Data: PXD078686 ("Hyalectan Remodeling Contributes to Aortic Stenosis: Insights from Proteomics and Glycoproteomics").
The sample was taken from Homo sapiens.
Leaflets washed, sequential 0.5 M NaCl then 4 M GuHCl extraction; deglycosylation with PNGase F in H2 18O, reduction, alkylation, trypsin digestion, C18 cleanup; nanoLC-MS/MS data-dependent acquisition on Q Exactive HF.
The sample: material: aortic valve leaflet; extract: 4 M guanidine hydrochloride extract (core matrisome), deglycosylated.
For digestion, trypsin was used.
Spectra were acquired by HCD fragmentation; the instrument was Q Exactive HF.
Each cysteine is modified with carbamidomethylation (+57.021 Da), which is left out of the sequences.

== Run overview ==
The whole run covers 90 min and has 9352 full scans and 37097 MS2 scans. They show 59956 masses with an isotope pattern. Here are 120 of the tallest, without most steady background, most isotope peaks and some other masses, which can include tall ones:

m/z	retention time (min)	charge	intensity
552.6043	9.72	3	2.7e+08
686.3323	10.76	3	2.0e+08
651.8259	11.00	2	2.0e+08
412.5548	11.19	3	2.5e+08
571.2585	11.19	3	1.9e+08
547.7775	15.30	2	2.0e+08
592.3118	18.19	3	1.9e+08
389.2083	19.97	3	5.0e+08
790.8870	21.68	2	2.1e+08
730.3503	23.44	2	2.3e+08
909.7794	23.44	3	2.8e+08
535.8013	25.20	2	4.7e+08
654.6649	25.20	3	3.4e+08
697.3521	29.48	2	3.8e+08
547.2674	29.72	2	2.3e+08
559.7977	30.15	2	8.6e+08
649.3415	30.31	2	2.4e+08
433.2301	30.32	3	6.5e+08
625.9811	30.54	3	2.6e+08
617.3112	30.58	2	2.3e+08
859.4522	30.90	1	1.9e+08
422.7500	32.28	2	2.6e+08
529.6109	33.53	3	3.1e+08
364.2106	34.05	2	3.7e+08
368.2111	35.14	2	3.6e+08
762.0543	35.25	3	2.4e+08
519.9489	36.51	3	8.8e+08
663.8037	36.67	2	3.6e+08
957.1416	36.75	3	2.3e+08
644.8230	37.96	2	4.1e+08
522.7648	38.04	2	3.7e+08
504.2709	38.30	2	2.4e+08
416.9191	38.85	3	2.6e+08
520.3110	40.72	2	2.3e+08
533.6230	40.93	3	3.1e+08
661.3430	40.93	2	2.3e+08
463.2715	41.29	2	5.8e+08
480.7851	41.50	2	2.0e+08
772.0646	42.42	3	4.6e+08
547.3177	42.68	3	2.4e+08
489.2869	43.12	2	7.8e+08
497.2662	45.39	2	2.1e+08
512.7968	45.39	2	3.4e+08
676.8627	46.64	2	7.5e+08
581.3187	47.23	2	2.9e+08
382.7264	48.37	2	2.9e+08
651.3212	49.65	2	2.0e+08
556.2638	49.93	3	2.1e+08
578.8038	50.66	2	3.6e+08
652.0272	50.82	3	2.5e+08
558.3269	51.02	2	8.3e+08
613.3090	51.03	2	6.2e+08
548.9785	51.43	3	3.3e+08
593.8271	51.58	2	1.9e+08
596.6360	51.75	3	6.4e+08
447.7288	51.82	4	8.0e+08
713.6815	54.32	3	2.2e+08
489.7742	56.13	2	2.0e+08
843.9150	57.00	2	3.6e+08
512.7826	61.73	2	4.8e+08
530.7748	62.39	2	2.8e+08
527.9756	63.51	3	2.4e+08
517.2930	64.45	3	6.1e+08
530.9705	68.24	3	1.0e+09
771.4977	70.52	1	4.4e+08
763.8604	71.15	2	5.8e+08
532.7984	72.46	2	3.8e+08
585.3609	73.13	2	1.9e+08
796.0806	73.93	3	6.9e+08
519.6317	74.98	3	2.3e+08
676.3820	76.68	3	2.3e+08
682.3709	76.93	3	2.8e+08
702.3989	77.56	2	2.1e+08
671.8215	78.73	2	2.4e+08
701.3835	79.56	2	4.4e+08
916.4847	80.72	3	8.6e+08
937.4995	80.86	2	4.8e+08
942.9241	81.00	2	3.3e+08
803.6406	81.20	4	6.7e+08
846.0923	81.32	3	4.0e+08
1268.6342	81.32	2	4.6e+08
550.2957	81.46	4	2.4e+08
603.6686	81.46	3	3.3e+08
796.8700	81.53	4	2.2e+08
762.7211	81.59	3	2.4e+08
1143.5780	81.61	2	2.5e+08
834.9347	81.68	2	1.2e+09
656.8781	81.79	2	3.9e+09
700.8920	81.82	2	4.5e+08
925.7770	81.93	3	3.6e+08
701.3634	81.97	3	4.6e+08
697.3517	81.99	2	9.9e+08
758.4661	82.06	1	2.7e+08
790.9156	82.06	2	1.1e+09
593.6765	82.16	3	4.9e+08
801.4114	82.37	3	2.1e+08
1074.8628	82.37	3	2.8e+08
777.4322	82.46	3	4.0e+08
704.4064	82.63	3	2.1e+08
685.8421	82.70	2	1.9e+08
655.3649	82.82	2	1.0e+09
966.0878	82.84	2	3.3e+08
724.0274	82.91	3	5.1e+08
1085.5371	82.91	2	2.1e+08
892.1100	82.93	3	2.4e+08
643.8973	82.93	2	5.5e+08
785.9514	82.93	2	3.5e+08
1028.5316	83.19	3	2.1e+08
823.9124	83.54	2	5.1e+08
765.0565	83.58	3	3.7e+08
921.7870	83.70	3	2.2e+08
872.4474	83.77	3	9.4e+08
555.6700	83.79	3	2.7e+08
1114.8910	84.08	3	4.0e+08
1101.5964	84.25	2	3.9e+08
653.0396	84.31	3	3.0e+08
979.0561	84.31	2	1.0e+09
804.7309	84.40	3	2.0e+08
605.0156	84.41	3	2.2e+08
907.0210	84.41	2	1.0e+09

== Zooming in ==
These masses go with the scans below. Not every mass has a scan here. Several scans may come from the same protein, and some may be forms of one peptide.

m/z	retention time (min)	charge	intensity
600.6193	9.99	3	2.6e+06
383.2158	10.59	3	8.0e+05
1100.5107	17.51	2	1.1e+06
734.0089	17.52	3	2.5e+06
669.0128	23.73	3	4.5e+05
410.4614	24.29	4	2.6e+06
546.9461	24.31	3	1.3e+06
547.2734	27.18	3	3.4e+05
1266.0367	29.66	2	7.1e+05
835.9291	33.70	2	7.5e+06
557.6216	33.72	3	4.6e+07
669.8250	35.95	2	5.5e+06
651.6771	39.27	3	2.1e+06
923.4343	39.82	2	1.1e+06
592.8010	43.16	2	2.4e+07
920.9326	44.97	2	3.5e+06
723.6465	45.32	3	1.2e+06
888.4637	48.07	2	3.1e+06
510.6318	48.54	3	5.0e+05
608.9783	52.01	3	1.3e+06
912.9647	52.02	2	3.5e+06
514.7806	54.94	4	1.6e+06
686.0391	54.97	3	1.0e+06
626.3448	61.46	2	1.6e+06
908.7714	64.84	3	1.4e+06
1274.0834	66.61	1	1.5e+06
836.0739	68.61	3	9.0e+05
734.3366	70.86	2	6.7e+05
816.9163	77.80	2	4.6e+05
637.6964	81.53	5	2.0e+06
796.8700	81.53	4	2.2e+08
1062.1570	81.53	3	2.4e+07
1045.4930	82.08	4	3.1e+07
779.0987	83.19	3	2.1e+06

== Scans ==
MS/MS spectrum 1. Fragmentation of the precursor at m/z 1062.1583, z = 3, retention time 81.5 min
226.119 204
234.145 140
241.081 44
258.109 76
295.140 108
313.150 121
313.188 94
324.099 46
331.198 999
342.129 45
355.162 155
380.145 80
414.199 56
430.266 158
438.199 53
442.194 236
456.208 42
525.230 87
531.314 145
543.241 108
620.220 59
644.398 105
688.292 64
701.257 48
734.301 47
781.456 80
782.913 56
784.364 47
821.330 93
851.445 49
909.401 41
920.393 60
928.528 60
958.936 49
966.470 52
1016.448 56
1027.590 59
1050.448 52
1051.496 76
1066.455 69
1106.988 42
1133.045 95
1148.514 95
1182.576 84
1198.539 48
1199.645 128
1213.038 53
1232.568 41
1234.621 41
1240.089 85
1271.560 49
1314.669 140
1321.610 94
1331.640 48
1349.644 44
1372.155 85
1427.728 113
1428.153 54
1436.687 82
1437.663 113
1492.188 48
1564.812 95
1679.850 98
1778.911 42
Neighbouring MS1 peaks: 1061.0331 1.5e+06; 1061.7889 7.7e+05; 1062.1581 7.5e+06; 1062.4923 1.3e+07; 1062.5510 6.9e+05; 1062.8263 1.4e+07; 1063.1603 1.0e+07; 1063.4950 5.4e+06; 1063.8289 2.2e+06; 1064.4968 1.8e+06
Fragment assignments: 234.145 is y2 | 331.198 is y3 | 430.266 is y4 | 531.314 is y5 | 644.398 is y6 | 781.456 is y7 | 928.528 is y8 | 1027.590 is y9 | 1199.645 is y11 | 1314.669 is y12 | 1564.812 is y14 | 782.913 is y14²⁺ | 1679.850 is y15 | 1778.911 is y16 | 1051.496 is y18²⁺ | 1133.045 is y19²⁺ | 1182.576 is y20²⁺ | 1240.089 is y21²⁺ | 1321.610 is y22²⁺ | 1372.155 is y23²⁺ | 313.150 is b3 | 442.194 is b4 | 543.241 is b5 | 821.330 is b7 | 920.393 is b8 | 313.188 is y3-H2O | 1428.153 is y24-NH3²⁺ | 1492.188 is y25-NH3²⁺ | 295.140 is b3-H2O | 525.230 is b5-H2O | 688.292 is b6-H2O | 414.199 is a4 | 226.119 is internal PQ | 258.109 is internal QE | 324.099 is internal YC | 355.162 is internal PQE | 380.145 is internal TYD | 456.208 is internal PQET | 734.301 is internal PQETYD
Putative IDs:
1. SPQETYDVYCYVDHLDGDVFHLTVPSK [0.99]
From: Versican core protein (VCAN, P13611)

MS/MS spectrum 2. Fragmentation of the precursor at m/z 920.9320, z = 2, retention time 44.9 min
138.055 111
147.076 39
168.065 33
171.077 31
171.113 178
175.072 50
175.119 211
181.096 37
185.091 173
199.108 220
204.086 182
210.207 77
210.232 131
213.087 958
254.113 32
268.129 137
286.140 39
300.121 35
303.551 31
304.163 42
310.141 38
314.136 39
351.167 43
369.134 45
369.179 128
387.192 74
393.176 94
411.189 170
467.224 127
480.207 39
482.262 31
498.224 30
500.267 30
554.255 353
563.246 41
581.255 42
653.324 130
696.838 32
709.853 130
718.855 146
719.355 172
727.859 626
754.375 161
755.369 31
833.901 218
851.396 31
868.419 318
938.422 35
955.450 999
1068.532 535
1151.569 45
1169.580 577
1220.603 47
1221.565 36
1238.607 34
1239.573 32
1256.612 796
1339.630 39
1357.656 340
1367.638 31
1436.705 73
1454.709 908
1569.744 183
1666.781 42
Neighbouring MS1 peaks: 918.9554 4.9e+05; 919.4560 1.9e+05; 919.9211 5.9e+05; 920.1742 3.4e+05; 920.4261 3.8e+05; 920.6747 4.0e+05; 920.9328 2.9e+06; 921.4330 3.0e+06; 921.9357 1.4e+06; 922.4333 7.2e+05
Fragment assignments: 175.119 is y1 | 304.163 is y2 | 467.224 is y3 | 554.255 is y4 | 653.324 is y5 | 754.375 is y6 | 868.419 is y7 | 955.450 is y8 | 1068.532 is y9 | 1169.580 is y10 | 1256.612 is y11 | 1357.656 is y12 | 1454.709 is y13 | 727.859 is y13²⁺ | 1569.744 is y14 | 1666.781 is y15 | 833.901 is y15²⁺ | 175.072 is b2 | 851.396 is y7-NH3 | 938.422 is y8-NH3 | 1151.569 is y10-H2O | 1238.607 is y11-H2O | 1239.573 is y11-NH3 | 1339.630 is y12-H2O | 1436.705 is y13-H2O | 718.855 is y13-H2O²⁺ | 719.355 is y13-NH3²⁺ | 254.113 is b3-H2O | 369.134 is b4-H2O | 147.076 is a2 | 171.113 is internal PT-CO | 181.096 is internal PT-H2O | 185.091 is internal SP | 199.108 is internal PT | 213.087 is internal PD | 268.129 is internal PTS-H2O | 286.140 is internal PTS | 300.121 is internal SPD | 310.141 is internal PDP | 314.136 is internal DPT | 411.189 is internal PDPT
Putative IDs:
1. SSPDPTSTLSNTVSYER [0.99]
From: Versican core protein (VCAN, P13611)

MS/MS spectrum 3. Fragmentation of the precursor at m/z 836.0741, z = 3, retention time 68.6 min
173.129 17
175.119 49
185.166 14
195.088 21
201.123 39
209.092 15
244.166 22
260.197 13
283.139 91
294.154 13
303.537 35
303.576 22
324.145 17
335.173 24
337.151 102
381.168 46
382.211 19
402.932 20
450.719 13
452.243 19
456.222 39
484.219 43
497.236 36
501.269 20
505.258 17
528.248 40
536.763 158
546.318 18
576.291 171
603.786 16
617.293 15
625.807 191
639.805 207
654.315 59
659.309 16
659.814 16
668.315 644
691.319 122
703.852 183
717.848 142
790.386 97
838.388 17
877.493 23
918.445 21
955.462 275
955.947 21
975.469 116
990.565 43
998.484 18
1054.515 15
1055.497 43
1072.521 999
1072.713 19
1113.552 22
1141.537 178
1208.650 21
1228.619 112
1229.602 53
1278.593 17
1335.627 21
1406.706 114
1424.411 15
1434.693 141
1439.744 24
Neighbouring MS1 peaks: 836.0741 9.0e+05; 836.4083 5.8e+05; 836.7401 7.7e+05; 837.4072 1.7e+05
Fragment assignments: 175.119 is y1 | 505.258 is y5 | 576.291 is y6 | 691.319 is y7 | 790.386 is y8 | 918.445 is y9 | 975.469 is y10 | 1072.521 is y11 | 536.763 is y11²⁺ | 1228.619 is y13 | 209.092 is b2 | 337.151 is b3 | 484.219 is b4 | 955.462 is b8 | 1141.537 is b9 | 1278.593 is b10 | 639.805 is b10²⁺ | 1335.627 is b11 | 668.315 is b11²⁺ | 1434.693 is b12 | 717.848 is b12²⁺ | 450.719 is y9-H2O²⁺ | 1054.515 is y11-H2O | 1055.497 is y11-NH3 | 528.248 is y11-NH3²⁺ | 659.309 is b11-H2O²⁺ | 456.222 is a4 | 1113.552 is a9 | 173.129 is internal IS-CO | 195.088 is internal HG | 201.123 is internal IS | 283.139 is internal PGQ | 294.154 is internal HGV | 324.145 is internal WH | 381.168 is internal WHG | 382.211 is internal VPGQ | 497.236 is internal PGQVD | 659.814 is b11-H2O²⁺ isotope
Putative IDs:
1. (pyro)-QPQFISRDWHGVPGQVDAAMAGR [0.99]
From: Vitronectin (VTN, P04004)

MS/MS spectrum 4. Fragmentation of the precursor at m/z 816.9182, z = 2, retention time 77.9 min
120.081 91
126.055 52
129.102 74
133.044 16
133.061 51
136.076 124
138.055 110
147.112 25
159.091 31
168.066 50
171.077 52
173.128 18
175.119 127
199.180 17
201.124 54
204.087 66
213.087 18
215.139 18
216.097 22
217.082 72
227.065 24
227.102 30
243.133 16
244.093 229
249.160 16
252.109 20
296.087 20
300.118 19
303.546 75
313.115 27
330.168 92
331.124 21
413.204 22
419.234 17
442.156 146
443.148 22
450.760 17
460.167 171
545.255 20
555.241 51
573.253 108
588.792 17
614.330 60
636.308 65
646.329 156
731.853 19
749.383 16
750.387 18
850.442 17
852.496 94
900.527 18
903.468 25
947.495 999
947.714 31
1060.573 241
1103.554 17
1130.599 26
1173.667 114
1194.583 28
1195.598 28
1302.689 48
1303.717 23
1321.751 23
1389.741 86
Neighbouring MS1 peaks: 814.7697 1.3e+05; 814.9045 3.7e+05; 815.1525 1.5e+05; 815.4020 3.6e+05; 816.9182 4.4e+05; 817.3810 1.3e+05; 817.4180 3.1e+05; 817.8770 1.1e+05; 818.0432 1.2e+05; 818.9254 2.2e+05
Fragment assignments: 175.119 is y1 | 636.308 is y5 | 749.383 is y6 | 850.442 is y7 | 947.495 is y8 | 1060.573 is y9 | 1173.667 is y10 | 1302.689 is y11 | 1389.741 is y12 | 244.093 is b2 | 331.124 is b3 | 460.167 is b4 | 573.253 is b5 | 750.387 is y13-H2O²⁺ | 227.065 is b2-NH3 | 313.115 is b3-H2O | 442.156 is b4-H2O | 443.148 is b4-NH3 | 555.241 is b5-H2O | 216.097 is a2 | 545.255 is a5 | 215.139 is internal TL | 217.082 is internal SE | 243.133 is internal EI | 330.168 is internal SEI | 120.081 is Imm-F
Putative IDs:
1. DQSEIIPTLGQFER [0.99]
From: Versican core protein (VCAN, P13611)

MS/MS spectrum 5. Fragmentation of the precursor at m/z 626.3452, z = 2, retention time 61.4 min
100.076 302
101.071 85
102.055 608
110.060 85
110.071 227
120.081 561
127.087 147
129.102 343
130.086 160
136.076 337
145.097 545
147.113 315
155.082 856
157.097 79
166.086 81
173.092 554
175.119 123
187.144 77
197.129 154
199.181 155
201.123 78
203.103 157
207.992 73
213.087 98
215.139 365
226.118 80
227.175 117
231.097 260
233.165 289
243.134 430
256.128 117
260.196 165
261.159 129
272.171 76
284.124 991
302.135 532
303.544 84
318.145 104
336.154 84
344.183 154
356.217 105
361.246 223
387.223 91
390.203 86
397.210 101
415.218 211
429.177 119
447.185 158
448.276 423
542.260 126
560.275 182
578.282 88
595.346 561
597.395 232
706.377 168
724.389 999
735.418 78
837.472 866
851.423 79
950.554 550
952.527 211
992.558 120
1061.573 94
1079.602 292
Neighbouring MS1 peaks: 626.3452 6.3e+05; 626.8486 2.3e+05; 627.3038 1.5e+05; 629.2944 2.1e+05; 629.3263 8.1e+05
Fragment assignments: 147.113 is y1 | 260.196 is y2 | 361.246 is y3 | 448.276 is y4 | 595.346 is y5 | 724.389 is y6 | 837.472 is y7 | 950.554 is y8 | 1079.602 is y9 | 173.092 is b2 | 302.135 is b3 | 415.218 is b4 | 129.102 is y1-H2O | 130.086 is y1-NH3 | 706.377 is y6-H2O | 155.082 is b2-H2O | 284.124 is b3-H2O | 397.210 is b4-H2O | 145.097 is a2 | 387.223 is a4 | 187.144 is internal TI-CO | 197.129 is internal TI-H2O | 199.181 is internal LI-CO | 203.103 is internal TE-CO | 213.087 is internal TE-H2O | 215.139 is internal TI | 227.175 is internal LI | 231.097 is internal TE | 243.134 is internal EL | 318.145 is internal FST-H2O | 336.154 is internal FST | 344.183 is internal TEL | 356.217 is internal ELI | 390.203 is internal IEF | 102.055 is Imm-E | 120.081 is Imm-F
Putative IDs:
1. ATELIEFSTIK [0.99]
From: Versican core protein (VCAN, P13611)

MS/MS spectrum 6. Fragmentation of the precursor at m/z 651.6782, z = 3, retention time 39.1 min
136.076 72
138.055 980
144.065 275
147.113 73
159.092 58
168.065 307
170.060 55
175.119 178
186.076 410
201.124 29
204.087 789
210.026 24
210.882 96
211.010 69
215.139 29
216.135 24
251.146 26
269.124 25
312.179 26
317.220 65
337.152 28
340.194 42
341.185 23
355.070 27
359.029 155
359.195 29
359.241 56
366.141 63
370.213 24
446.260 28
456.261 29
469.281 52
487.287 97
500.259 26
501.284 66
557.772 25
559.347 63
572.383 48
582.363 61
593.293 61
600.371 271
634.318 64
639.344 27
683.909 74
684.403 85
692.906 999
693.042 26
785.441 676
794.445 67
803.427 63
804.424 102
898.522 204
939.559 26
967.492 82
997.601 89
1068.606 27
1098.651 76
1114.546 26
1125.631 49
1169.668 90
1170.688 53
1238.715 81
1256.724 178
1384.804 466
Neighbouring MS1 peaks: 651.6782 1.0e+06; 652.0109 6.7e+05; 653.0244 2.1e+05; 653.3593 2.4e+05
Fragment assignments: 147.113 is y1 | 317.220 is y3 | 446.260 is y4 | 559.347 is y5 | 785.441 is y7 | 898.522 is y8 | 997.601 is y9 | 1098.651 is y10 | 1169.668 is y11 | 1256.724 is y12 | 216.135 is b2 | 487.287 is b5 | 600.371 is b6 | 939.559 is b9 | 1068.606 is b10 | 1125.631 is b11 | 1238.715 is b12 | 370.213 is b4-H2O | 469.281 is b5-H2O | 582.363 is b6-H2O | 138.055 is HexNAc fragment oxonium | 144.065 is HexNAc fragment oxonium | 168.065 is HexNAc-2H2O oxonium | 186.076 is HexNAc-H2O oxonium | 204.087 is HexNAc oxonium | 366.141 is HexHexNAc oxonium | 692.906 is Y0²⁺ | 794.445 is Y1²⁺ | 1384.804 is Y0 | 201.124 is internal TV | 359.195 is internal SATV
Putative IDs:
1. KSATVIPEIEGIK and O-linked sugar of composition HexNAc2Hex1 (+568.212 Da), position not fixed by the fragments [0.90]
From: Versican core protein (VCAN, P13611)

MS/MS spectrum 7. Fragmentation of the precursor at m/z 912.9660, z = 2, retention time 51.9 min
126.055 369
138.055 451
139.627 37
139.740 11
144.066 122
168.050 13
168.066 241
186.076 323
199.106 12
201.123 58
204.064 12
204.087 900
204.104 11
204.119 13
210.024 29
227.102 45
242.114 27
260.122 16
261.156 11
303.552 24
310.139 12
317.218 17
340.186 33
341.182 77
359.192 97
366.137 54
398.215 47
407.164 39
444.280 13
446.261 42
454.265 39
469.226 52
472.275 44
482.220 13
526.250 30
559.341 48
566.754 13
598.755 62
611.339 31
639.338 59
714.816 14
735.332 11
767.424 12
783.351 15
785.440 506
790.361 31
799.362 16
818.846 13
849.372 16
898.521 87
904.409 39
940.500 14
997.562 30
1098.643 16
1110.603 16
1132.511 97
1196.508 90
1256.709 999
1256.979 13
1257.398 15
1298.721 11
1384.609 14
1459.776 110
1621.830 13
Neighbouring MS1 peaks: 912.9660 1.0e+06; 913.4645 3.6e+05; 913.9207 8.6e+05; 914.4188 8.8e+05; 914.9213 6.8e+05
Fragment assignments: 317.218 is y3 | 446.261 is y4 | 559.341 is y5 | 785.440 is y7 | 898.521 is y8 | 1098.643 is y10 | 260.122 is b3 | 359.192 is b4 | 472.275 is b5 | 940.500 is b9 | 1110.603 is b11 | 767.424 is y7-H2O | 242.114 is b3-H2O | 341.182 is b4-H2O | 454.265 is b5-H2O | 444.280 is a5 | 138.055 is HexNAc fragment oxonium | 144.066 is HexNAc fragment oxonium | 168.066 is HexNAc-2H2O oxonium | 186.076 is HexNAc-H2O oxonium | 204.087 is HexNAc oxonium | 366.137 is HexHexNAc oxonium | 1256.709 is Y0 | 1459.776 is Y1 | 199.106 is internal PE-CO | 201.123 is internal TV | 227.102 is internal PE | 340.186 is internal IPE | 469.226 is internal PEIE | 526.250 is internal PEIEG | 639.338 is internal PEIEGI
Putative IDs:
1. SATVIPEIEGIK plus O-linked sugar of composition HexNAc2Hex1 (+568.212 Da), site not determined [0.90]
From: Versican core protein (VCAN, P13611)

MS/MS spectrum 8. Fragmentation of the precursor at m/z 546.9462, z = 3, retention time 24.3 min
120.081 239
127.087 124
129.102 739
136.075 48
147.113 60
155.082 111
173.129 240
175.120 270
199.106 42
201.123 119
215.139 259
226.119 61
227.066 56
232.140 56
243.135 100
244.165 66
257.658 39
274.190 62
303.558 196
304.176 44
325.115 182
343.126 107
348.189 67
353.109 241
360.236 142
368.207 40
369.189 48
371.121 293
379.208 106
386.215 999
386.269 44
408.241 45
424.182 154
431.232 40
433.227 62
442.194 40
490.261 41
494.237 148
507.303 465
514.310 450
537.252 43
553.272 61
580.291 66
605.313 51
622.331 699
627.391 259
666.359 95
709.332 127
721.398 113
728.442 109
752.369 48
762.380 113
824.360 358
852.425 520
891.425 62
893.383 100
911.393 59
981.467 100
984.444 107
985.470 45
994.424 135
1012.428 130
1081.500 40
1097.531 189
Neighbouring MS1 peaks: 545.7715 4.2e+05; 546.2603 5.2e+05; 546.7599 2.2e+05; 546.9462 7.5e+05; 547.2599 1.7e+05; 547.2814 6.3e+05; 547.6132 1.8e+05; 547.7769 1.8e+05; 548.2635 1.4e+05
Fragment assignments: 175.120 is y1 | 386.215 is y3 | 514.310 is y4 | 257.658 is y4²⁺ | 627.391 is y5 | 728.442 is y6 | 408.241 is y7²⁺ | 304.176 is b2 | 433.227 is b3 | 580.291 is b4 | 709.332 is b5 | 824.360 is b6 | 911.393 is b7 | 1012.428 is b8 | 368.207 is y3-H2O | 369.189 is y3-NH3 | 893.383 is b7-H2O | 994.424 is b8-H2O | 984.444 is a8 | 120.081 is Imm-F
Putative IDs:
1. FREFEDSTLKPNR [0.99]
From: Versican core protein (VCAN, P13611)

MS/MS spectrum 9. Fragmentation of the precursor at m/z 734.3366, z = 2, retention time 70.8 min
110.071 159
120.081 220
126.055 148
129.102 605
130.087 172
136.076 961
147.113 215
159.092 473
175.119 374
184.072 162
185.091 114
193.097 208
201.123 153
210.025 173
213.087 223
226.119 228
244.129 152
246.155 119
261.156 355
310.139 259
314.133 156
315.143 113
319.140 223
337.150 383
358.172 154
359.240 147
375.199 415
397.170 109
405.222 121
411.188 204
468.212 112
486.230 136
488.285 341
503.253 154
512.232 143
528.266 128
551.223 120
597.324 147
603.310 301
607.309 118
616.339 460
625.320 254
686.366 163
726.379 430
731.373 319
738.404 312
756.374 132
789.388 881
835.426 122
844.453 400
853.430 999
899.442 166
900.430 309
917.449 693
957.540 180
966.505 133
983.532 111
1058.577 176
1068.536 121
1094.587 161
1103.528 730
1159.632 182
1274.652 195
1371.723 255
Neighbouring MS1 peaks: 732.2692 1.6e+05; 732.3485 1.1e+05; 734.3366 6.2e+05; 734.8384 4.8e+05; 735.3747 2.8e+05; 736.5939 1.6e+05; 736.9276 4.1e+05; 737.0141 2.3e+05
Fragment assignments: 175.119 is y1 | 246.155 is y2 | 359.240 is y3 | 488.285 is y4 | 603.310 is y5 | 789.388 is y6 | 917.449 is y7 | 1103.528 is y8 | 551.223 is b5 | 899.442 is y7-H2O | 184.072 is b3-H2O | 136.076 is Imm-Y | 159.092 is Imm-W
Putative IDs:
1. GSGYWQWDELAR [0.99]
From: Matrix metalloproteinase-19 (MMP19, Q99542)

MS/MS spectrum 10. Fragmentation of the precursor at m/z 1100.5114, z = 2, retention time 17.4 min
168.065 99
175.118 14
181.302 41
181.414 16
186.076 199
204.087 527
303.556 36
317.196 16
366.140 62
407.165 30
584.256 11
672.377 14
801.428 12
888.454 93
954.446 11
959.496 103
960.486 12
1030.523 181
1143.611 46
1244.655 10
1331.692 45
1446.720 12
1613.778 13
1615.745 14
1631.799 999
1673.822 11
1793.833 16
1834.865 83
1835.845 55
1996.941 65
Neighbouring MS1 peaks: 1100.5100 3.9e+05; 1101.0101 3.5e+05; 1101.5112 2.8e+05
Fragment assignments: 175.118 is y1 | 317.196 is y3 | 672.377 is y6 | 801.428 is y7 | 888.454 is y8 | 959.496 is y9 | 1030.523 is y10 | 1143.611 is y11 | 1244.655 is y12 | 1331.692 is y13 | 1446.720 is y14 | 584.256 is b6-H2O | 168.065 is HexNAc-2H2O oxonium | 186.076 is HexNAc-H2O oxonium | 204.087 is HexNAc oxonium | 366.140 is HexHexNAc oxonium | 1631.799 is Y0 | 1834.865 is Y1
Putative IDs:
1. GQDSTIAASEQQVAAR with O-linked sugar of composition HexNAc2Hex1 (+568.212 Da); the site is not settled [0.90]
From: Versican core protein (VCAN, P13611)

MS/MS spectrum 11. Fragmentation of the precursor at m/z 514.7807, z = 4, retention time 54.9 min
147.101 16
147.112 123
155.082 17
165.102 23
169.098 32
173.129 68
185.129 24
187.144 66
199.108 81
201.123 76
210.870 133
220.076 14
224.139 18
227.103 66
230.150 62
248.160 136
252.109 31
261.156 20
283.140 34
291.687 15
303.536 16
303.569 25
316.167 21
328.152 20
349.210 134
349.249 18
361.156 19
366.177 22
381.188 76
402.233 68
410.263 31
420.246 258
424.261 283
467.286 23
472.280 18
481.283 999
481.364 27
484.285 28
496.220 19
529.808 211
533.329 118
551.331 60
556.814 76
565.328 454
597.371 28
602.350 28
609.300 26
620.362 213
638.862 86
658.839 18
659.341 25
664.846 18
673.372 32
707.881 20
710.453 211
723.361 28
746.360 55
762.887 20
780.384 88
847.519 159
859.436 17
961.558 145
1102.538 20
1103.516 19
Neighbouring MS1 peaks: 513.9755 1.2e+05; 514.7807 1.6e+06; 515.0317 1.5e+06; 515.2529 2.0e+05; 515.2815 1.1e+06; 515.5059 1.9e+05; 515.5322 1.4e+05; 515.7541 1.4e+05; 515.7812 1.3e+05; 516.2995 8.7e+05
Fragment assignments: 147.112 is y1 | 248.160 is y2 | 349.210 is y3 | 420.246 is y4 | 533.329 is y5 | 620.362 is y6 | 780.384 is y7 | 484.285 is b4 | 597.371 is b5 | 710.453 is b6 | 847.519 is b7 | 424.261 is b7²⁺ | 961.558 is b8 | 481.283 is b8²⁺ | 529.808 is b9²⁺ | 565.328 is b10²⁺ | 638.862 is b11²⁺ | 230.150 is y2-H2O | 402.233 is y4-H2O | 602.350 is y6-H2O | 472.280 is b8-H2O²⁺ | 556.814 is b10-NH3²⁺ | 169.098 is internal PA | 173.129 is internal SL-CO | 185.129 is internal LA | 201.123 is internal SL | 252.109 is internal HN | 283.140 is internal NPA | 316.167 is internal PAF | 361.156 is internal CSL
Putative IDs:
1. VRVELLHNPAFCSLATTK [0.99]
From: Complement C3 (C3, P01024)

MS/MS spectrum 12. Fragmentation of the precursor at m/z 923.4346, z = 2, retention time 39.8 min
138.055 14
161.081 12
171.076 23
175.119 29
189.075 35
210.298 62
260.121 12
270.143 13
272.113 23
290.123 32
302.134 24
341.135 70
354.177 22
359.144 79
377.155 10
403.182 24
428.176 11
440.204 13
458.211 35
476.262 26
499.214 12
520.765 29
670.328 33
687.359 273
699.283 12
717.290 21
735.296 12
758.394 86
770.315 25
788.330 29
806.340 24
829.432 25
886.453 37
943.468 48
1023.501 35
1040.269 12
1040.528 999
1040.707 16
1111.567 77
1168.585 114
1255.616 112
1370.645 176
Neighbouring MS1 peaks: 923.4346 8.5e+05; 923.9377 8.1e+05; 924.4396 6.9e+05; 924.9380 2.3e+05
Fragment assignments: 175.119 is y1 | 476.262 is y4 | 687.359 is y7 | 758.394 is y8 | 829.432 is y9 | 886.453 is y10 | 943.468 is y11 | 1040.528 is y12 | 520.765 is y12²⁺ | 1111.567 is y13 | 1168.585 is y14 | 1255.616 is y15 | 1370.645 is y16 | 670.328 is y7-NH3 | 1023.501 is y12-NH3 | 260.121 is a3 | 302.134 is internal SVD | 354.177 is internal PGGAA | 403.182 is internal TSVD
Putative IDs:
1. N(deam)ATSVDSGAPGGAAPGGPGFR picked at isotope +2 [0.90]
From: Isoform 2 of Latent-transforming growth factor beta-binding protein 4 (LTBP4, Q8N2S1-2)

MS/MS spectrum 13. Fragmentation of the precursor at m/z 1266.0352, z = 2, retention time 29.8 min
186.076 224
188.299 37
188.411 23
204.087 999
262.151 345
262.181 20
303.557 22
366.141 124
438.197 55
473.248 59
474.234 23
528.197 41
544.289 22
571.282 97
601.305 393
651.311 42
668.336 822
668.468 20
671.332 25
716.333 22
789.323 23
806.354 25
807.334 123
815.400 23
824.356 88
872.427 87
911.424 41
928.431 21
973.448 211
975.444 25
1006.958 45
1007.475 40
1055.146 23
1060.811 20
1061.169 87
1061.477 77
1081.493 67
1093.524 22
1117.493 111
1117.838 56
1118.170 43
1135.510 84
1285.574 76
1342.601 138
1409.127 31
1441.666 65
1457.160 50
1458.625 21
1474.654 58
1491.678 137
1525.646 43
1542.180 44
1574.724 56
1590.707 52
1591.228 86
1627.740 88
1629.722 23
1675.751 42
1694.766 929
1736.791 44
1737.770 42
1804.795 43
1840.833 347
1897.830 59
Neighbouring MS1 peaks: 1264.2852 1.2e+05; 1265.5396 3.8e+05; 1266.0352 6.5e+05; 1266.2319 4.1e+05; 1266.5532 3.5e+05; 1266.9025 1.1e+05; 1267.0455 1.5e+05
Fragment assignments: 262.151 is y2 | 474.234 is y4 | 571.282 is y5 | 668.336 is y6 | 815.400 is y7 | 872.427 is y8 | 824.356 is b7 | 651.311 is y6-NH3 | 806.354 is b7-H2O | 807.334 is b7-NH3 | 186.076 is HexNAc-H2O oxonium | 204.087 is HexNAc oxonium | 366.141 is HexHexNAc oxonium | 528.197 is Hex2HexNAc oxonium | 1491.678 is Y0 | 1694.766 is Y1 | 1840.833 is Y1+Fuc | 1897.830 is Y2
Putative IDs:
1. FEN(HexNAc2Hex3Fuc1)QTGFPPPDSR picked at isotope +1 [0.90]
From: Versican core protein (VCAN, P13611)

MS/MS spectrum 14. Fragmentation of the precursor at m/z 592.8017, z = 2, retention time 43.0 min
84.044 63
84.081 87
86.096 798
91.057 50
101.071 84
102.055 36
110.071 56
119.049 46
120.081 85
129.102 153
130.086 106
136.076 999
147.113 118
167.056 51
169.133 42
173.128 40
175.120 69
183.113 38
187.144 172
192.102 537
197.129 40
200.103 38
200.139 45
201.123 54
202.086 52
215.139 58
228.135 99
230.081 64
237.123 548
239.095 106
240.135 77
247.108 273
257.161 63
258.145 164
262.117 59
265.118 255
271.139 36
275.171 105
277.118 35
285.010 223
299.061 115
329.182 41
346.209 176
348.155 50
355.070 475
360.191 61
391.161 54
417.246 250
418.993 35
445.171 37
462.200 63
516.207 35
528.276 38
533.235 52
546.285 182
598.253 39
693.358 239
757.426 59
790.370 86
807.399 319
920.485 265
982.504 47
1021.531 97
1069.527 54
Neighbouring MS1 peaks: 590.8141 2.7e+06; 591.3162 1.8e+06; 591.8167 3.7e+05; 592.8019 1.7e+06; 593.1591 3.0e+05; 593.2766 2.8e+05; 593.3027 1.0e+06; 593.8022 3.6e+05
Fragment assignments: 147.113 is y1 | 275.171 is y2 | 346.209 is y3 | 417.246 is y4 | 546.285 is y5 | 693.358 is y6 | 807.399 is y7 | 920.485 is y8 | 1021.531 is y9 | 265.118 is b2 | 129.102 is y1-H2O | 130.086 is y1-NH3 | 257.161 is y2-H2O | 258.145 is y2-NH3 | 329.182 is y3-NH3 | 528.276 is y5-H2O | 790.370 is y7-NH3 | 247.108 is b2-H2O | 360.191 is b3-H2O | 237.123 is a2 | 187.144 is internal TL-CO | 197.129 is internal TL-H2O | 200.103 is internal AQ | 200.139 is internal LN-CO | 215.139 is internal TL | 228.135 is internal LN | 262.117 is internal NF | 271.139 is internal AAQ | 277.118 is internal FE | 348.155 is internal FEA | 391.161 is internal NFE | 462.200 is internal NFEA | 84.044 is Imm-E-H2O | 84.081 is Imm-K-NH3 | 86.096 is Imm-L/I | 101.071 is Imm-Q | 102.055 is Imm-E | 120.081 is Imm-F | 136.076 is Imm-Y
Putative IDs:
1. YTLNFEAAQK [0.99]
From: Versican core protein (VCAN, P13611)

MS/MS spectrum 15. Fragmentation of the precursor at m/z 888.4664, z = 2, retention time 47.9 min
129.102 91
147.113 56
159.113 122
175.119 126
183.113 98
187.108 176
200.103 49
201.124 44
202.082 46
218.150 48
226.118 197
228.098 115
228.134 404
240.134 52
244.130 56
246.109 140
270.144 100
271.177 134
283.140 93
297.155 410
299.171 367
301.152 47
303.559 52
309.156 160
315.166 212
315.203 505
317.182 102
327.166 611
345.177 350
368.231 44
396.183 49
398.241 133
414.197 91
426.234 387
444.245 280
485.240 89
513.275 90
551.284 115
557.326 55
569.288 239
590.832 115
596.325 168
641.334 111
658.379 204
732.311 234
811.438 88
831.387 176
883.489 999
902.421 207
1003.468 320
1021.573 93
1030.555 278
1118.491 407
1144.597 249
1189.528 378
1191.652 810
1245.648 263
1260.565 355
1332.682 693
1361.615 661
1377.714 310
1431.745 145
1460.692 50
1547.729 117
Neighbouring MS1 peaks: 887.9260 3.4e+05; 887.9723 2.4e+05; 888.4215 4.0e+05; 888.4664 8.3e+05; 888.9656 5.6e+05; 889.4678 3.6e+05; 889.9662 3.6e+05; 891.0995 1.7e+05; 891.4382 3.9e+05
Fragment assignments: 147.113 is y1 | 218.150 is y2 | 315.203 is y3 | 557.326 is y5 | 658.379 is y6 | 883.489 is y8 | 1030.555 is y9 | 1144.597 is y10 | 1245.648 is y11 | 1431.745 is y13 | 187.108 is b2 | 244.130 is b3 | 345.177 is b4 | 444.245 is b5 | 1332.682 is b13 | 129.102 is y1-H2O | 201.124 is y2-NH3 | 226.118 is b3-H2O | 327.166 is b4-H2O | 426.234 is b5-H2O | 159.113 is a2 | 317.182 is a4 | 228.098 is internal SGT-H2O | 246.109 is internal SGT
Putative IDs:
1. VSGTVSTNFPQTIEPAK [0.99]
From: Versican core protein (VCAN, P13611)

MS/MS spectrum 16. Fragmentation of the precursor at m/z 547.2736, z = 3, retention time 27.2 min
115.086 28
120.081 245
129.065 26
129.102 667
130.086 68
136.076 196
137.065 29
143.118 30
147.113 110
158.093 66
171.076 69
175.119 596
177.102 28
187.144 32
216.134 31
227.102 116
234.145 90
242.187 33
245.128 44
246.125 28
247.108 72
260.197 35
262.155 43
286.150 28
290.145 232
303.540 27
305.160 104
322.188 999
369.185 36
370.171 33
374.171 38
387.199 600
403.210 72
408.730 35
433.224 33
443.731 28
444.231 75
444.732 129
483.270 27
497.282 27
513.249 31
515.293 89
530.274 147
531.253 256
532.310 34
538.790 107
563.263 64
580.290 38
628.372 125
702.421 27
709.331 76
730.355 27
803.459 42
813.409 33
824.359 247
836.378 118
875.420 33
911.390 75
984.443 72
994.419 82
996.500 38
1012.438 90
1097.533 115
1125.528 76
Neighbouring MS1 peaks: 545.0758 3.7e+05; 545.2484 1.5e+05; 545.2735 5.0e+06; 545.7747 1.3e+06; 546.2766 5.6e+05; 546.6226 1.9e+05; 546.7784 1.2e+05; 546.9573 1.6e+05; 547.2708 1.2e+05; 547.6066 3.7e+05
Against scan 8, the neutral mass is about 0.98 Da heavier. Recurring here: that scan's b3, b4, b5, b6, b7, b8 and y1. Shifted by that mass, divided by the ion's charge: scan 8's y3 to 387.199, y4 to 515.293, y5 to 628.372, y7²⁺ to 408.730.
Fragment assignments: 175.119 is y1 | 290.145 is y2 | 387.199 is y3 | 515.293 is y4 | 628.372 is y5 | 408.730 is y7²⁺ | 433.224 is b3 | 580.290 is b4 | 709.331 is b5 | 824.359 is b6 | 911.390 is b7 | 1012.438 is b8 | 1125.528 is b9 | 563.263 is b9²⁺ | 158.093 is y1-NH3 | 137.065 is y2-NH3²⁺ | 370.171 is y3-NH3 | 497.282 is y4-H2O | 994.419 is b8-H2O | 984.443 is a8 | 1097.533 is a9 | 120.081 is Imm-F
Putative IDs:
1. FREFEDSTLKPN(deam)R [0.99]
From: Versican core protein (VCAN, P13611)

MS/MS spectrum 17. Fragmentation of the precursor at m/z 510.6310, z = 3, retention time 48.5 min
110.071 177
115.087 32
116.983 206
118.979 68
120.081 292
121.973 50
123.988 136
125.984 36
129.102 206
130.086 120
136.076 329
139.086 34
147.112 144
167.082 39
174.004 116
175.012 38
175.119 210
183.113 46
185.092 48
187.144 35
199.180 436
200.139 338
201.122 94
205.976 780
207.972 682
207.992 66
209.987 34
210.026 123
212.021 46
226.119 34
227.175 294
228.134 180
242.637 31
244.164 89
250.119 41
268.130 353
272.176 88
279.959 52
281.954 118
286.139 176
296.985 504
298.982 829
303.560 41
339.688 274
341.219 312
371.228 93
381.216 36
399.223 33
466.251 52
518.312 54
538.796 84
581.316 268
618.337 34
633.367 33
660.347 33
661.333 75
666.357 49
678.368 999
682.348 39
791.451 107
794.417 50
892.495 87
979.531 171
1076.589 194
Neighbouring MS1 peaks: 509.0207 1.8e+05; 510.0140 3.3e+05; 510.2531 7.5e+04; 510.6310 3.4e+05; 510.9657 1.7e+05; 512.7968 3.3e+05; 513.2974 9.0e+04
Fragment assignments: 175.119 is y1 | 242.637 is y4²⁺ | 581.316 is y5 | 678.368 is y6 | 339.688 is y6²⁺ | 791.451 is y7 | 892.495 is y8 | 979.531 is y9 | 1076.589 is y10 | 538.796 is y10²⁺ | 227.175 is b2 | 341.219 is b3 | 466.251 is y4-H2O | 199.180 is a2 | 268.130 is internal PST-H2O | 286.139 is internal PST | 399.223 is internal LPST | 110.071 is Imm-H
Putative IDs:
1. ILNLPSTLPPHTAR [0.99]
From: Matrix metalloproteinase-19 (MMP19, Q99542)

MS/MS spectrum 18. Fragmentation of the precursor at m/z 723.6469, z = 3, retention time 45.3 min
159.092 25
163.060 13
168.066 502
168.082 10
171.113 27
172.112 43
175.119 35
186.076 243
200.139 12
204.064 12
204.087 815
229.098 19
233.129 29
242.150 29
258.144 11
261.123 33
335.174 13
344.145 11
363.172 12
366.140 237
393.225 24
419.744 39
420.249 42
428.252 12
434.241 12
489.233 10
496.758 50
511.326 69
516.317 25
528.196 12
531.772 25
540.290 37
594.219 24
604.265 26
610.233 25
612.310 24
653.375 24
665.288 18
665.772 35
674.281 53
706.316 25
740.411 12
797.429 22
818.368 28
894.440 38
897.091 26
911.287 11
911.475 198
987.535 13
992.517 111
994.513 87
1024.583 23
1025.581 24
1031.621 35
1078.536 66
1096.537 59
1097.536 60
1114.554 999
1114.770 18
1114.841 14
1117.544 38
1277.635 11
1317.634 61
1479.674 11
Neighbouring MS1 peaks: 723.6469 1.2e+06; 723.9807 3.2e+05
Fragment assignments: 175.119 is y1 | 393.225 is y3 | 540.290 is y4 | 653.375 is y5 | 740.411 is y6 | 797.429 is y7 | 168.066 is HexNAc-2H2O oxonium | 186.076 is HexNAc-H2O oxonium | 204.087 is HexNAc oxonium | 366.140 is HexHexNAc oxonium | 528.196 is Hex2HexNAc oxonium | 911.475 is Y0 | 1114.554 is Y1 | 1317.634 is Y2 | 1479.674 is Y3 | 258.144 is internal GSL
Putative IDs:
1. N(HexNAc3Hex4)GSLFAFR [0.90]
From: Vitronectin (VTN, P04004)

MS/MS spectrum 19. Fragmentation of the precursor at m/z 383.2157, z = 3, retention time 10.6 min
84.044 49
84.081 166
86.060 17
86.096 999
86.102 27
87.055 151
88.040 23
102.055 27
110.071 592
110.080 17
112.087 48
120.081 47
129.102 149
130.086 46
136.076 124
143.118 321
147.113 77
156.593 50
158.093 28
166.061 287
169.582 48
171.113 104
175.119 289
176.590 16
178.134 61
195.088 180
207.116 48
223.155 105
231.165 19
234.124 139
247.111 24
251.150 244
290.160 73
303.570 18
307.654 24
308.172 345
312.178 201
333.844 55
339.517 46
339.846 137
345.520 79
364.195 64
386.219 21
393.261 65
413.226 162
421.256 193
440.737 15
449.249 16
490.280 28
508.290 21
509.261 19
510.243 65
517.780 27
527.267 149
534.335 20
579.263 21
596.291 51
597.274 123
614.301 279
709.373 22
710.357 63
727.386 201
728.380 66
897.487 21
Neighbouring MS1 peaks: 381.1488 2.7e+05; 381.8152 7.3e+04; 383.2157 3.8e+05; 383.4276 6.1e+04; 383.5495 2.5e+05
Fragment assignments: 175.119 is y1 | 312.178 is y2 | 156.593 is y2²⁺ | 413.226 is y3 | 207.116 is y3²⁺ | 527.267 is y4 | 614.301 is y5 | 307.654 is y5²⁺ | 727.386 is y6 | 364.195 is y6²⁺ | 897.487 is y8 | 449.249 is y8²⁺ | 517.780 is y9²⁺ | 345.520 is y9³⁺ | 251.150 is b2 | 308.172 is b3 | 421.256 is b4 | 534.335 is b5 | 158.093 is y1-NH3 | 509.261 is y4-H2O | 510.243 is y4-NH3 | 596.291 is y5-H2O | 597.274 is y5-NH3 | 709.373 is y6-H2O | 710.357 is y6-NH3 | 440.737 is y8-NH3²⁺ | 290.160 is b3-H2O | 223.155 is a2 | 393.261 is a4 | 143.118 is internal GI-CO | 171.113 is internal GI | 195.088 is internal HG | 86.096 is Imm-L/I | 87.055 is Imm-N | 110.071 is Imm-H | 112.087 is Imm-R-NH3
Putative IDs:
1. IHGILSNTHR [0.99]
From: Plexin domain-containing protein 2 (PLXDC2, Q6UX71)

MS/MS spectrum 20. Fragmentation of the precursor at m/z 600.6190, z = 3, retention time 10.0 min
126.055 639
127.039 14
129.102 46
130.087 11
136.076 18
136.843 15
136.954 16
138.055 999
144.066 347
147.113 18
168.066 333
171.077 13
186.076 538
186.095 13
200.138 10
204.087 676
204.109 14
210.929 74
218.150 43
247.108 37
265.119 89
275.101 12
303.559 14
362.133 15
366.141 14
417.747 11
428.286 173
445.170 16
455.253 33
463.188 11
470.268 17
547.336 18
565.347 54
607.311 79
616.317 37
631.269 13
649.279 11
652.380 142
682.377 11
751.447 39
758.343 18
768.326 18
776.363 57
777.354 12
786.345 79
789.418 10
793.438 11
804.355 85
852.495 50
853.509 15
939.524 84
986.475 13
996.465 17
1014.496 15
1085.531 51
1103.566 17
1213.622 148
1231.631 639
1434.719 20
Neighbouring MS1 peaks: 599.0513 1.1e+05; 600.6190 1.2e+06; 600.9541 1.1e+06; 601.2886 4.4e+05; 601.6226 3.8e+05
Fragment assignments: 147.113 is y1 | 218.150 is y2 | 428.286 is y4 | 565.347 is y5 | 652.380 is y6 | 751.447 is y7 | 852.495 is y8 | 939.524 is y9 | 470.268 is y9²⁺ | 804.355 is b7 | 1014.496 is b9 | 1085.531 is b10 | 129.102 is y1-H2O | 130.087 is y1-NH3 | 200.138 is y2-H2O | 417.747 is y8-H2O²⁺ | 275.101 is b2-H2O | 362.133 is b3-H2O | 463.188 is b4-H2O | 649.279 is b6-H2O | 786.345 is b7-H2O | 265.119 is a2 | 776.363 is a7 | 138.055 is HexNAc fragment oxonium | 144.066 is HexNAc fragment oxonium | 168.066 is HexNAc-2H2O oxonium | 186.076 is HexNAc-H2O oxonium | 204.087 is HexNAc oxonium | 366.141 is HexHexNAc oxonium | 616.317 is Y0²⁺ | 1231.631 is Y0 | 1434.719 is Y1 | 136.076 is Imm-Y
Putative IDs:
1. EYSTVSHPIAK plus O-linked sugar of composition HexNAc2Hex1 (+568.212 Da), site not determined [0.90]
From: Versican core protein (VCAN, P13611)

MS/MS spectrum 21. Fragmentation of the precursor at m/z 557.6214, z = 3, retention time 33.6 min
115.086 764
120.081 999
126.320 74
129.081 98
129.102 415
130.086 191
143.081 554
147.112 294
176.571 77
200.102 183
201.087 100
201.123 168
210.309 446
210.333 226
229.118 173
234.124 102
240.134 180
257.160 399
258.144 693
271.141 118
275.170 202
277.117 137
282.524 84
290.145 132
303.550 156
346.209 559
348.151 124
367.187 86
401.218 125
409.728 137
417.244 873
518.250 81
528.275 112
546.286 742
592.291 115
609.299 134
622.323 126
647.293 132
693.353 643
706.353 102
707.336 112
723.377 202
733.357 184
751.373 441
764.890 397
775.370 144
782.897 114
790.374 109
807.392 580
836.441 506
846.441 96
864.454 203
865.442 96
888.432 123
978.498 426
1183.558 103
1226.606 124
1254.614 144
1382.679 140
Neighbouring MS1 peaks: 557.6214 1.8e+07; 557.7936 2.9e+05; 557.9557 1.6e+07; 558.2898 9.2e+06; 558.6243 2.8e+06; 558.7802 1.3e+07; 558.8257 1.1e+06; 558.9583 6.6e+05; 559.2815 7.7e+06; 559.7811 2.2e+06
Compared with scan 14, the neutral mass is about 486.25 Da heavier. Recurring here: scan 14's y1, y2, y3, y4, y5, y6 and y7. Moved by the same mass: scan 14's b2 to 751.373 (b7 here).
Fragment assignments: 147.112 is y1 | 275.170 is y2 | 346.209 is y3 | 417.244 is y4 | 546.286 is y5 | 693.353 is y6 | 807.392 is y7 | 764.890 is y13²⁺ | 143.081 is b2 | 751.373 is b7 | 864.454 is b8 | 978.498 is b9 | 1254.614 is b11 | 129.102 is y1-H2O | 130.086 is y1-NH3 | 257.160 is y2-H2O | 258.144 is y2-NH3 | 528.275 is y5-H2O | 790.374 is y7-NH3 | 733.357 is b7-H2O | 367.187 is b7-H2O²⁺ | 846.441 is b8-H2O | 115.086 is a2 | 723.377 is a7 | 1226.606 is a11 | 200.102 is internal AQ | 201.087 is internal EA | 271.141 is internal AAQ | 277.117 is internal FE | 120.081 is Imm-F
Putative IDs:
1. AATSRYTLNFEAAQK [0.99]
From: Versican core protein (VCAN, P13611)

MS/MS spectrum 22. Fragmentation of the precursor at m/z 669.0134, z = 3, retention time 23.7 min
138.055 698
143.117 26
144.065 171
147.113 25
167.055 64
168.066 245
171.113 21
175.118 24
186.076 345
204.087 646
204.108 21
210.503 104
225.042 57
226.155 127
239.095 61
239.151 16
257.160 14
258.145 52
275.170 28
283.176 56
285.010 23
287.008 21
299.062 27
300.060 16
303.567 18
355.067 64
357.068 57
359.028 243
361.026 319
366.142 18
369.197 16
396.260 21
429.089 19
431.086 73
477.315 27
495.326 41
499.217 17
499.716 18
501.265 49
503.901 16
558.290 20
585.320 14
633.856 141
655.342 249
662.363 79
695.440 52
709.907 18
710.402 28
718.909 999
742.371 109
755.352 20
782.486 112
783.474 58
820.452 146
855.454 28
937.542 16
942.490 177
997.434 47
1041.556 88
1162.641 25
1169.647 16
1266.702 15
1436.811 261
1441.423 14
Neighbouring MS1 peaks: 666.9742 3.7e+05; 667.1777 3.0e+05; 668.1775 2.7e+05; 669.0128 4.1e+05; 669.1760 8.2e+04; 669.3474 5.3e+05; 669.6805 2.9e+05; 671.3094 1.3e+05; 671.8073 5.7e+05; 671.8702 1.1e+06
Fragment assignments: 147.113 is y1 | 275.170 is y2 | 501.265 is y4 | 558.290 is y5 | 655.342 is y6 | 742.371 is y7 | 855.454 is y8 | 942.490 is y9 | 1041.556 is y10 | 1169.647 is y11 | 585.320 is y11²⁺ | 1266.702 is y12 | 633.856 is y12²⁺ | 662.363 is y13²⁺ | 171.113 is b2 | 396.260 is b4 | 495.326 is b5 | 695.440 is b7 | 782.486 is b8 | 1162.641 is b12 | 257.160 is y2-H2O | 258.145 is y2-NH3 | 477.315 is b5-H2O | 143.117 is a2 | 138.055 is HexNAc fragment oxonium | 144.065 is HexNAc fragment oxonium | 168.066 is HexNAc-2H2O oxonium | 186.076 is HexNAc-H2O oxonium | 204.087 is HexNAc oxonium | 366.142 is HexHexNAc oxonium | 718.909 is Y0²⁺ | 820.452 is Y1²⁺ | 1436.811 is Y0 | 226.155 is internal PK | 283.176 is internal GPK
Putative IDs:
1. IGPKVSLSPGPEQK + O-linked sugar of composition HexNAc2Hex1 (+568.212 Da) (site open) [0.90]
From: Versican core protein (VCAN, P13611)

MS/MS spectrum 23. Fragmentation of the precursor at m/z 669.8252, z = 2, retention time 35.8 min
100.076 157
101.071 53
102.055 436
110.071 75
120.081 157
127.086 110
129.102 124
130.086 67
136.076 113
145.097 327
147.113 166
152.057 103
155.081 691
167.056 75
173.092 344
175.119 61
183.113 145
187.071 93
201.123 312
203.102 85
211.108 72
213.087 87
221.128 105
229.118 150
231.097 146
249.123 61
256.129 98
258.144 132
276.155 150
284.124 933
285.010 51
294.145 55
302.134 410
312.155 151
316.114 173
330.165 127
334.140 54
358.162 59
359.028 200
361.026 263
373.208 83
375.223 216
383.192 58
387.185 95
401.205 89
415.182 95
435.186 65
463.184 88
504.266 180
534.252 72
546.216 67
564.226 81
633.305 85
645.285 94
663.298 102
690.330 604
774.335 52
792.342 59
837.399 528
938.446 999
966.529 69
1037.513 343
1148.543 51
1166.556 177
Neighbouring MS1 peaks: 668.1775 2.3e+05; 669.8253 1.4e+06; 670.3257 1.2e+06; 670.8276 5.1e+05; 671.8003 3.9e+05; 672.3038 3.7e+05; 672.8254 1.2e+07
Fragment assignments: 147.113 is y1 | 276.155 is y2 | 375.223 is y3 | 504.266 is y4 | 633.305 is y5 | 690.330 is y6 | 837.399 is y7 | 938.446 is y8 | 1037.513 is y9 | 1166.556 is y10 | 173.092 is b2 | 302.134 is b3 | 401.205 is b4 | 129.102 is y1-H2O | 130.086 is y1-NH3 | 258.144 is y2-H2O | 1148.543 is y10-H2O | 155.081 is b2-H2O | 284.124 is b3-H2O | 383.192 is b4-H2O | 145.097 is a2 | 373.208 is a4 | 183.113 is internal VT-H2O | 187.071 is internal GE | 201.123 is internal VT | 203.102 is internal TE-CO | 211.108 is internal EV-H2O | 213.087 is internal TE-H2O | 221.128 is internal TF-CO | 229.118 is internal EV | 231.097 is internal TE | 249.123 is internal TF | 312.155 is internal TEV-H2O | 316.114 is internal GEE | 330.165 is internal TEV | 334.140 is internal FGE | 358.162 is internal EEV | 415.182 is internal GEEV | 435.186 is internal TFGE | 463.184 is internal FGEE | 102.055 is Imm-E | 120.081 is Imm-F
Putative IDs:
1. ATEVTFGEEVEK [0.99]
From: Versican core protein (VCAN, P13611)

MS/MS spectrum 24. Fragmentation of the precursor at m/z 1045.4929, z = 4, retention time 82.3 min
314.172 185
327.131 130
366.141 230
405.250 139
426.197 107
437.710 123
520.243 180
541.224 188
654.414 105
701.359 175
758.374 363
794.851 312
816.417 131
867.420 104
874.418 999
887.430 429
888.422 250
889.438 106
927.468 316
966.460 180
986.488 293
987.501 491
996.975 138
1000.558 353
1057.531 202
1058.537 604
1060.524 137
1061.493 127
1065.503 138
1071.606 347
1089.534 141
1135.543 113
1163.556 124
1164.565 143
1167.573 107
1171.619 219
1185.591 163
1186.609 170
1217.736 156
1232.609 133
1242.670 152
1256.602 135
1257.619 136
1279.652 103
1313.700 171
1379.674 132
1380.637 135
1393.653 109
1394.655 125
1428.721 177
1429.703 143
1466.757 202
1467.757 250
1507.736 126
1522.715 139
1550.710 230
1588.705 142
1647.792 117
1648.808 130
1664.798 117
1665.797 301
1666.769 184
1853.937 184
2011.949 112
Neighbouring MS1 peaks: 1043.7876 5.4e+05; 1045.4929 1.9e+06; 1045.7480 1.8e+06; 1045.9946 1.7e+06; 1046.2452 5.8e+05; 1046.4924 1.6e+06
Fragment assignments: 874.418 is y8 | 437.710 is y8²⁺ | 987.501 is y9 | 1058.537 is y10 | 1171.619 is y11 | 1242.670 is y12 | 1313.700 is y13 | 1428.721 is y14 | 1853.937 is y18 | 927.468 is y18²⁺ | 1163.556 is y23-NH3²⁺ | 327.131 is internal PDN | 426.197 is internal PDNV | 541.224 is internal PDNVD
Putative IDs:
1. FEDGVLDPDYPRN(deam)ISDGFDGIPDNVDAALALPAHSYSGR picked at isotope +2 [0.45]
2. FEDGVLDPDYPRNISDGFDGIPDNVDAALALPAHSYSGR picked at isotope +3 [0.10]
The extra dalton could be deamidation or an isotope peak.
From: Vitronectin (VTN, P04004), if the peptide is right

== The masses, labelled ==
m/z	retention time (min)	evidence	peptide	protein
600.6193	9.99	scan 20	EYSTVSHPIAK, carrying O-linked sugar of composition HexNAc2Hex1 (+568.212 Da) at an undetermined site	VCAN
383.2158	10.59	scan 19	IHGILSNTHR	PLXDC2
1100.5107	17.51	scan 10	GQDSTIAASEQQVAAR with O-linked sugar of composition HexNAc2Hex1 (+568.212 Da) (unlocalised)	VCAN
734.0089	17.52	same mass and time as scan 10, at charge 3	GQDSTIAASEQQVAAR and O-linked sugar of composition HexNAc2Hex1 (+568.212 Da), position not fixed by the fragments	VCAN
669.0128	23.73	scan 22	IGPKVSLSPGPEQK, carrying O-linked sugar of composition HexNAc2Hex1 (+568.212 Da) at an undetermined site	VCAN
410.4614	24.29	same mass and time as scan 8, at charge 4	FREFEDSTLKPNR	VCAN
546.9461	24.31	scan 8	FREFEDSTLKPNR	VCAN
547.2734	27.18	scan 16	FREFEDSTLKPN(deam)R	VCAN
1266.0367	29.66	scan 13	FEN(HexNAc2Hex3Fuc1)QTGFPPPDSR picked at isotope +1	VCAN
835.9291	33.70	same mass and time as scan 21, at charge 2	AATSRYTLNFEAAQK	VCAN
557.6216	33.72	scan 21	AATSRYTLNFEAAQK	VCAN
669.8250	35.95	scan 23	ATEVTFGEEVEK	VCAN
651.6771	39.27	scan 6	KSATVIPEIEGIK and O-linked sugar of composition HexNAc2Hex1 (+568.212 Da), position not fixed by the fragments	VCAN
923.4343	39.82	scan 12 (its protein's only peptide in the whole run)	N(deam)ATSVDSGAPGGAAPGGPGFR picked at isotope +2	LTBP4 (rests on one peptide)
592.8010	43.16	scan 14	YTLNFEAAQK	VCAN
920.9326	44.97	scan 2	SSPDPTSTLSNTVSYER	VCAN
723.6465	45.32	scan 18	N(HexNAc3Hex4)GSLFAFR	VTN
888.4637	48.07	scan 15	VSGTVSTNFPQTIEPAK	VCAN
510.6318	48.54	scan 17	ILNLPSTLPPHTAR	MMP19
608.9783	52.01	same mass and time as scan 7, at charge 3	SATVIPEIEGIK with O-linked sugar of composition HexNAc2Hex1 (+568.212 Da); the site is not settled	VCAN
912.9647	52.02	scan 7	SATVIPEIEGIK + O-linked sugar of composition HexNAc2Hex1 (+568.212 Da) (site open)	VCAN
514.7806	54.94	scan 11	VRVELLHNPAFCSLATTK	C3
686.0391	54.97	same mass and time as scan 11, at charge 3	VRVELLHNPAFCSLATTK	C3
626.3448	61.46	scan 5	ATELIEFSTIK	VCAN
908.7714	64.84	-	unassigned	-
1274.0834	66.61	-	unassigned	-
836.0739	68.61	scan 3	(pyro)-QPQFISRDWHGVPGQVDAAMAGR	VTN
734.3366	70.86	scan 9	GSGYWQWDELAR	MMP19
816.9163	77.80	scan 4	DQSEIIPTLGQFER	VCAN
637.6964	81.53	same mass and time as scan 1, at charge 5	SPQETYDVYCYVDHLDGDVFHLTVPSK	VCAN
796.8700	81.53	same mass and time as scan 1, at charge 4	SPQETYDVYCYVDHLDGDVFHLTVPSK	VCAN
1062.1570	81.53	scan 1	SPQETYDVYCYVDHLDGDVFHLTVPSK	VCAN
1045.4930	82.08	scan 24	FEDGVLDPDYPRN(deam)ISDGFDGIPDNVDAALALPAHSYSGR picked at isotope +2 (only a guess)	VTN, if the peptide is right
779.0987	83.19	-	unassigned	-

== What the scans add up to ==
- Scans 1, 2, 4, 5, 6, 7, 8, 10, 13, 14, 15, 16, 20, 21, 22 and 23: 15 peptides of Versican core protein (VCAN, P13611). These scans cover residues 156-170, 234-260, 328-340, 1126-1139, 1190-1200, 1565-1576, 1940-1950, 2080-2096, 2498-2514, 2524-2536, 2698-2710, 2733-2746 and 3021-3036 of its 3396 residues.
- Scans 3 and 18: 2 peptides of Vitronectin (VTN, P04004). These scans cover residues 169-176 and 331-353 of its 478 residues. Scan 24 may belong here too.
- Scans 9 and 17: 2 peptides of Matrix metalloproteinase-19 (MMP19, Q99542). These scans cover residues 113-126 and 397-408 of its 508 residues.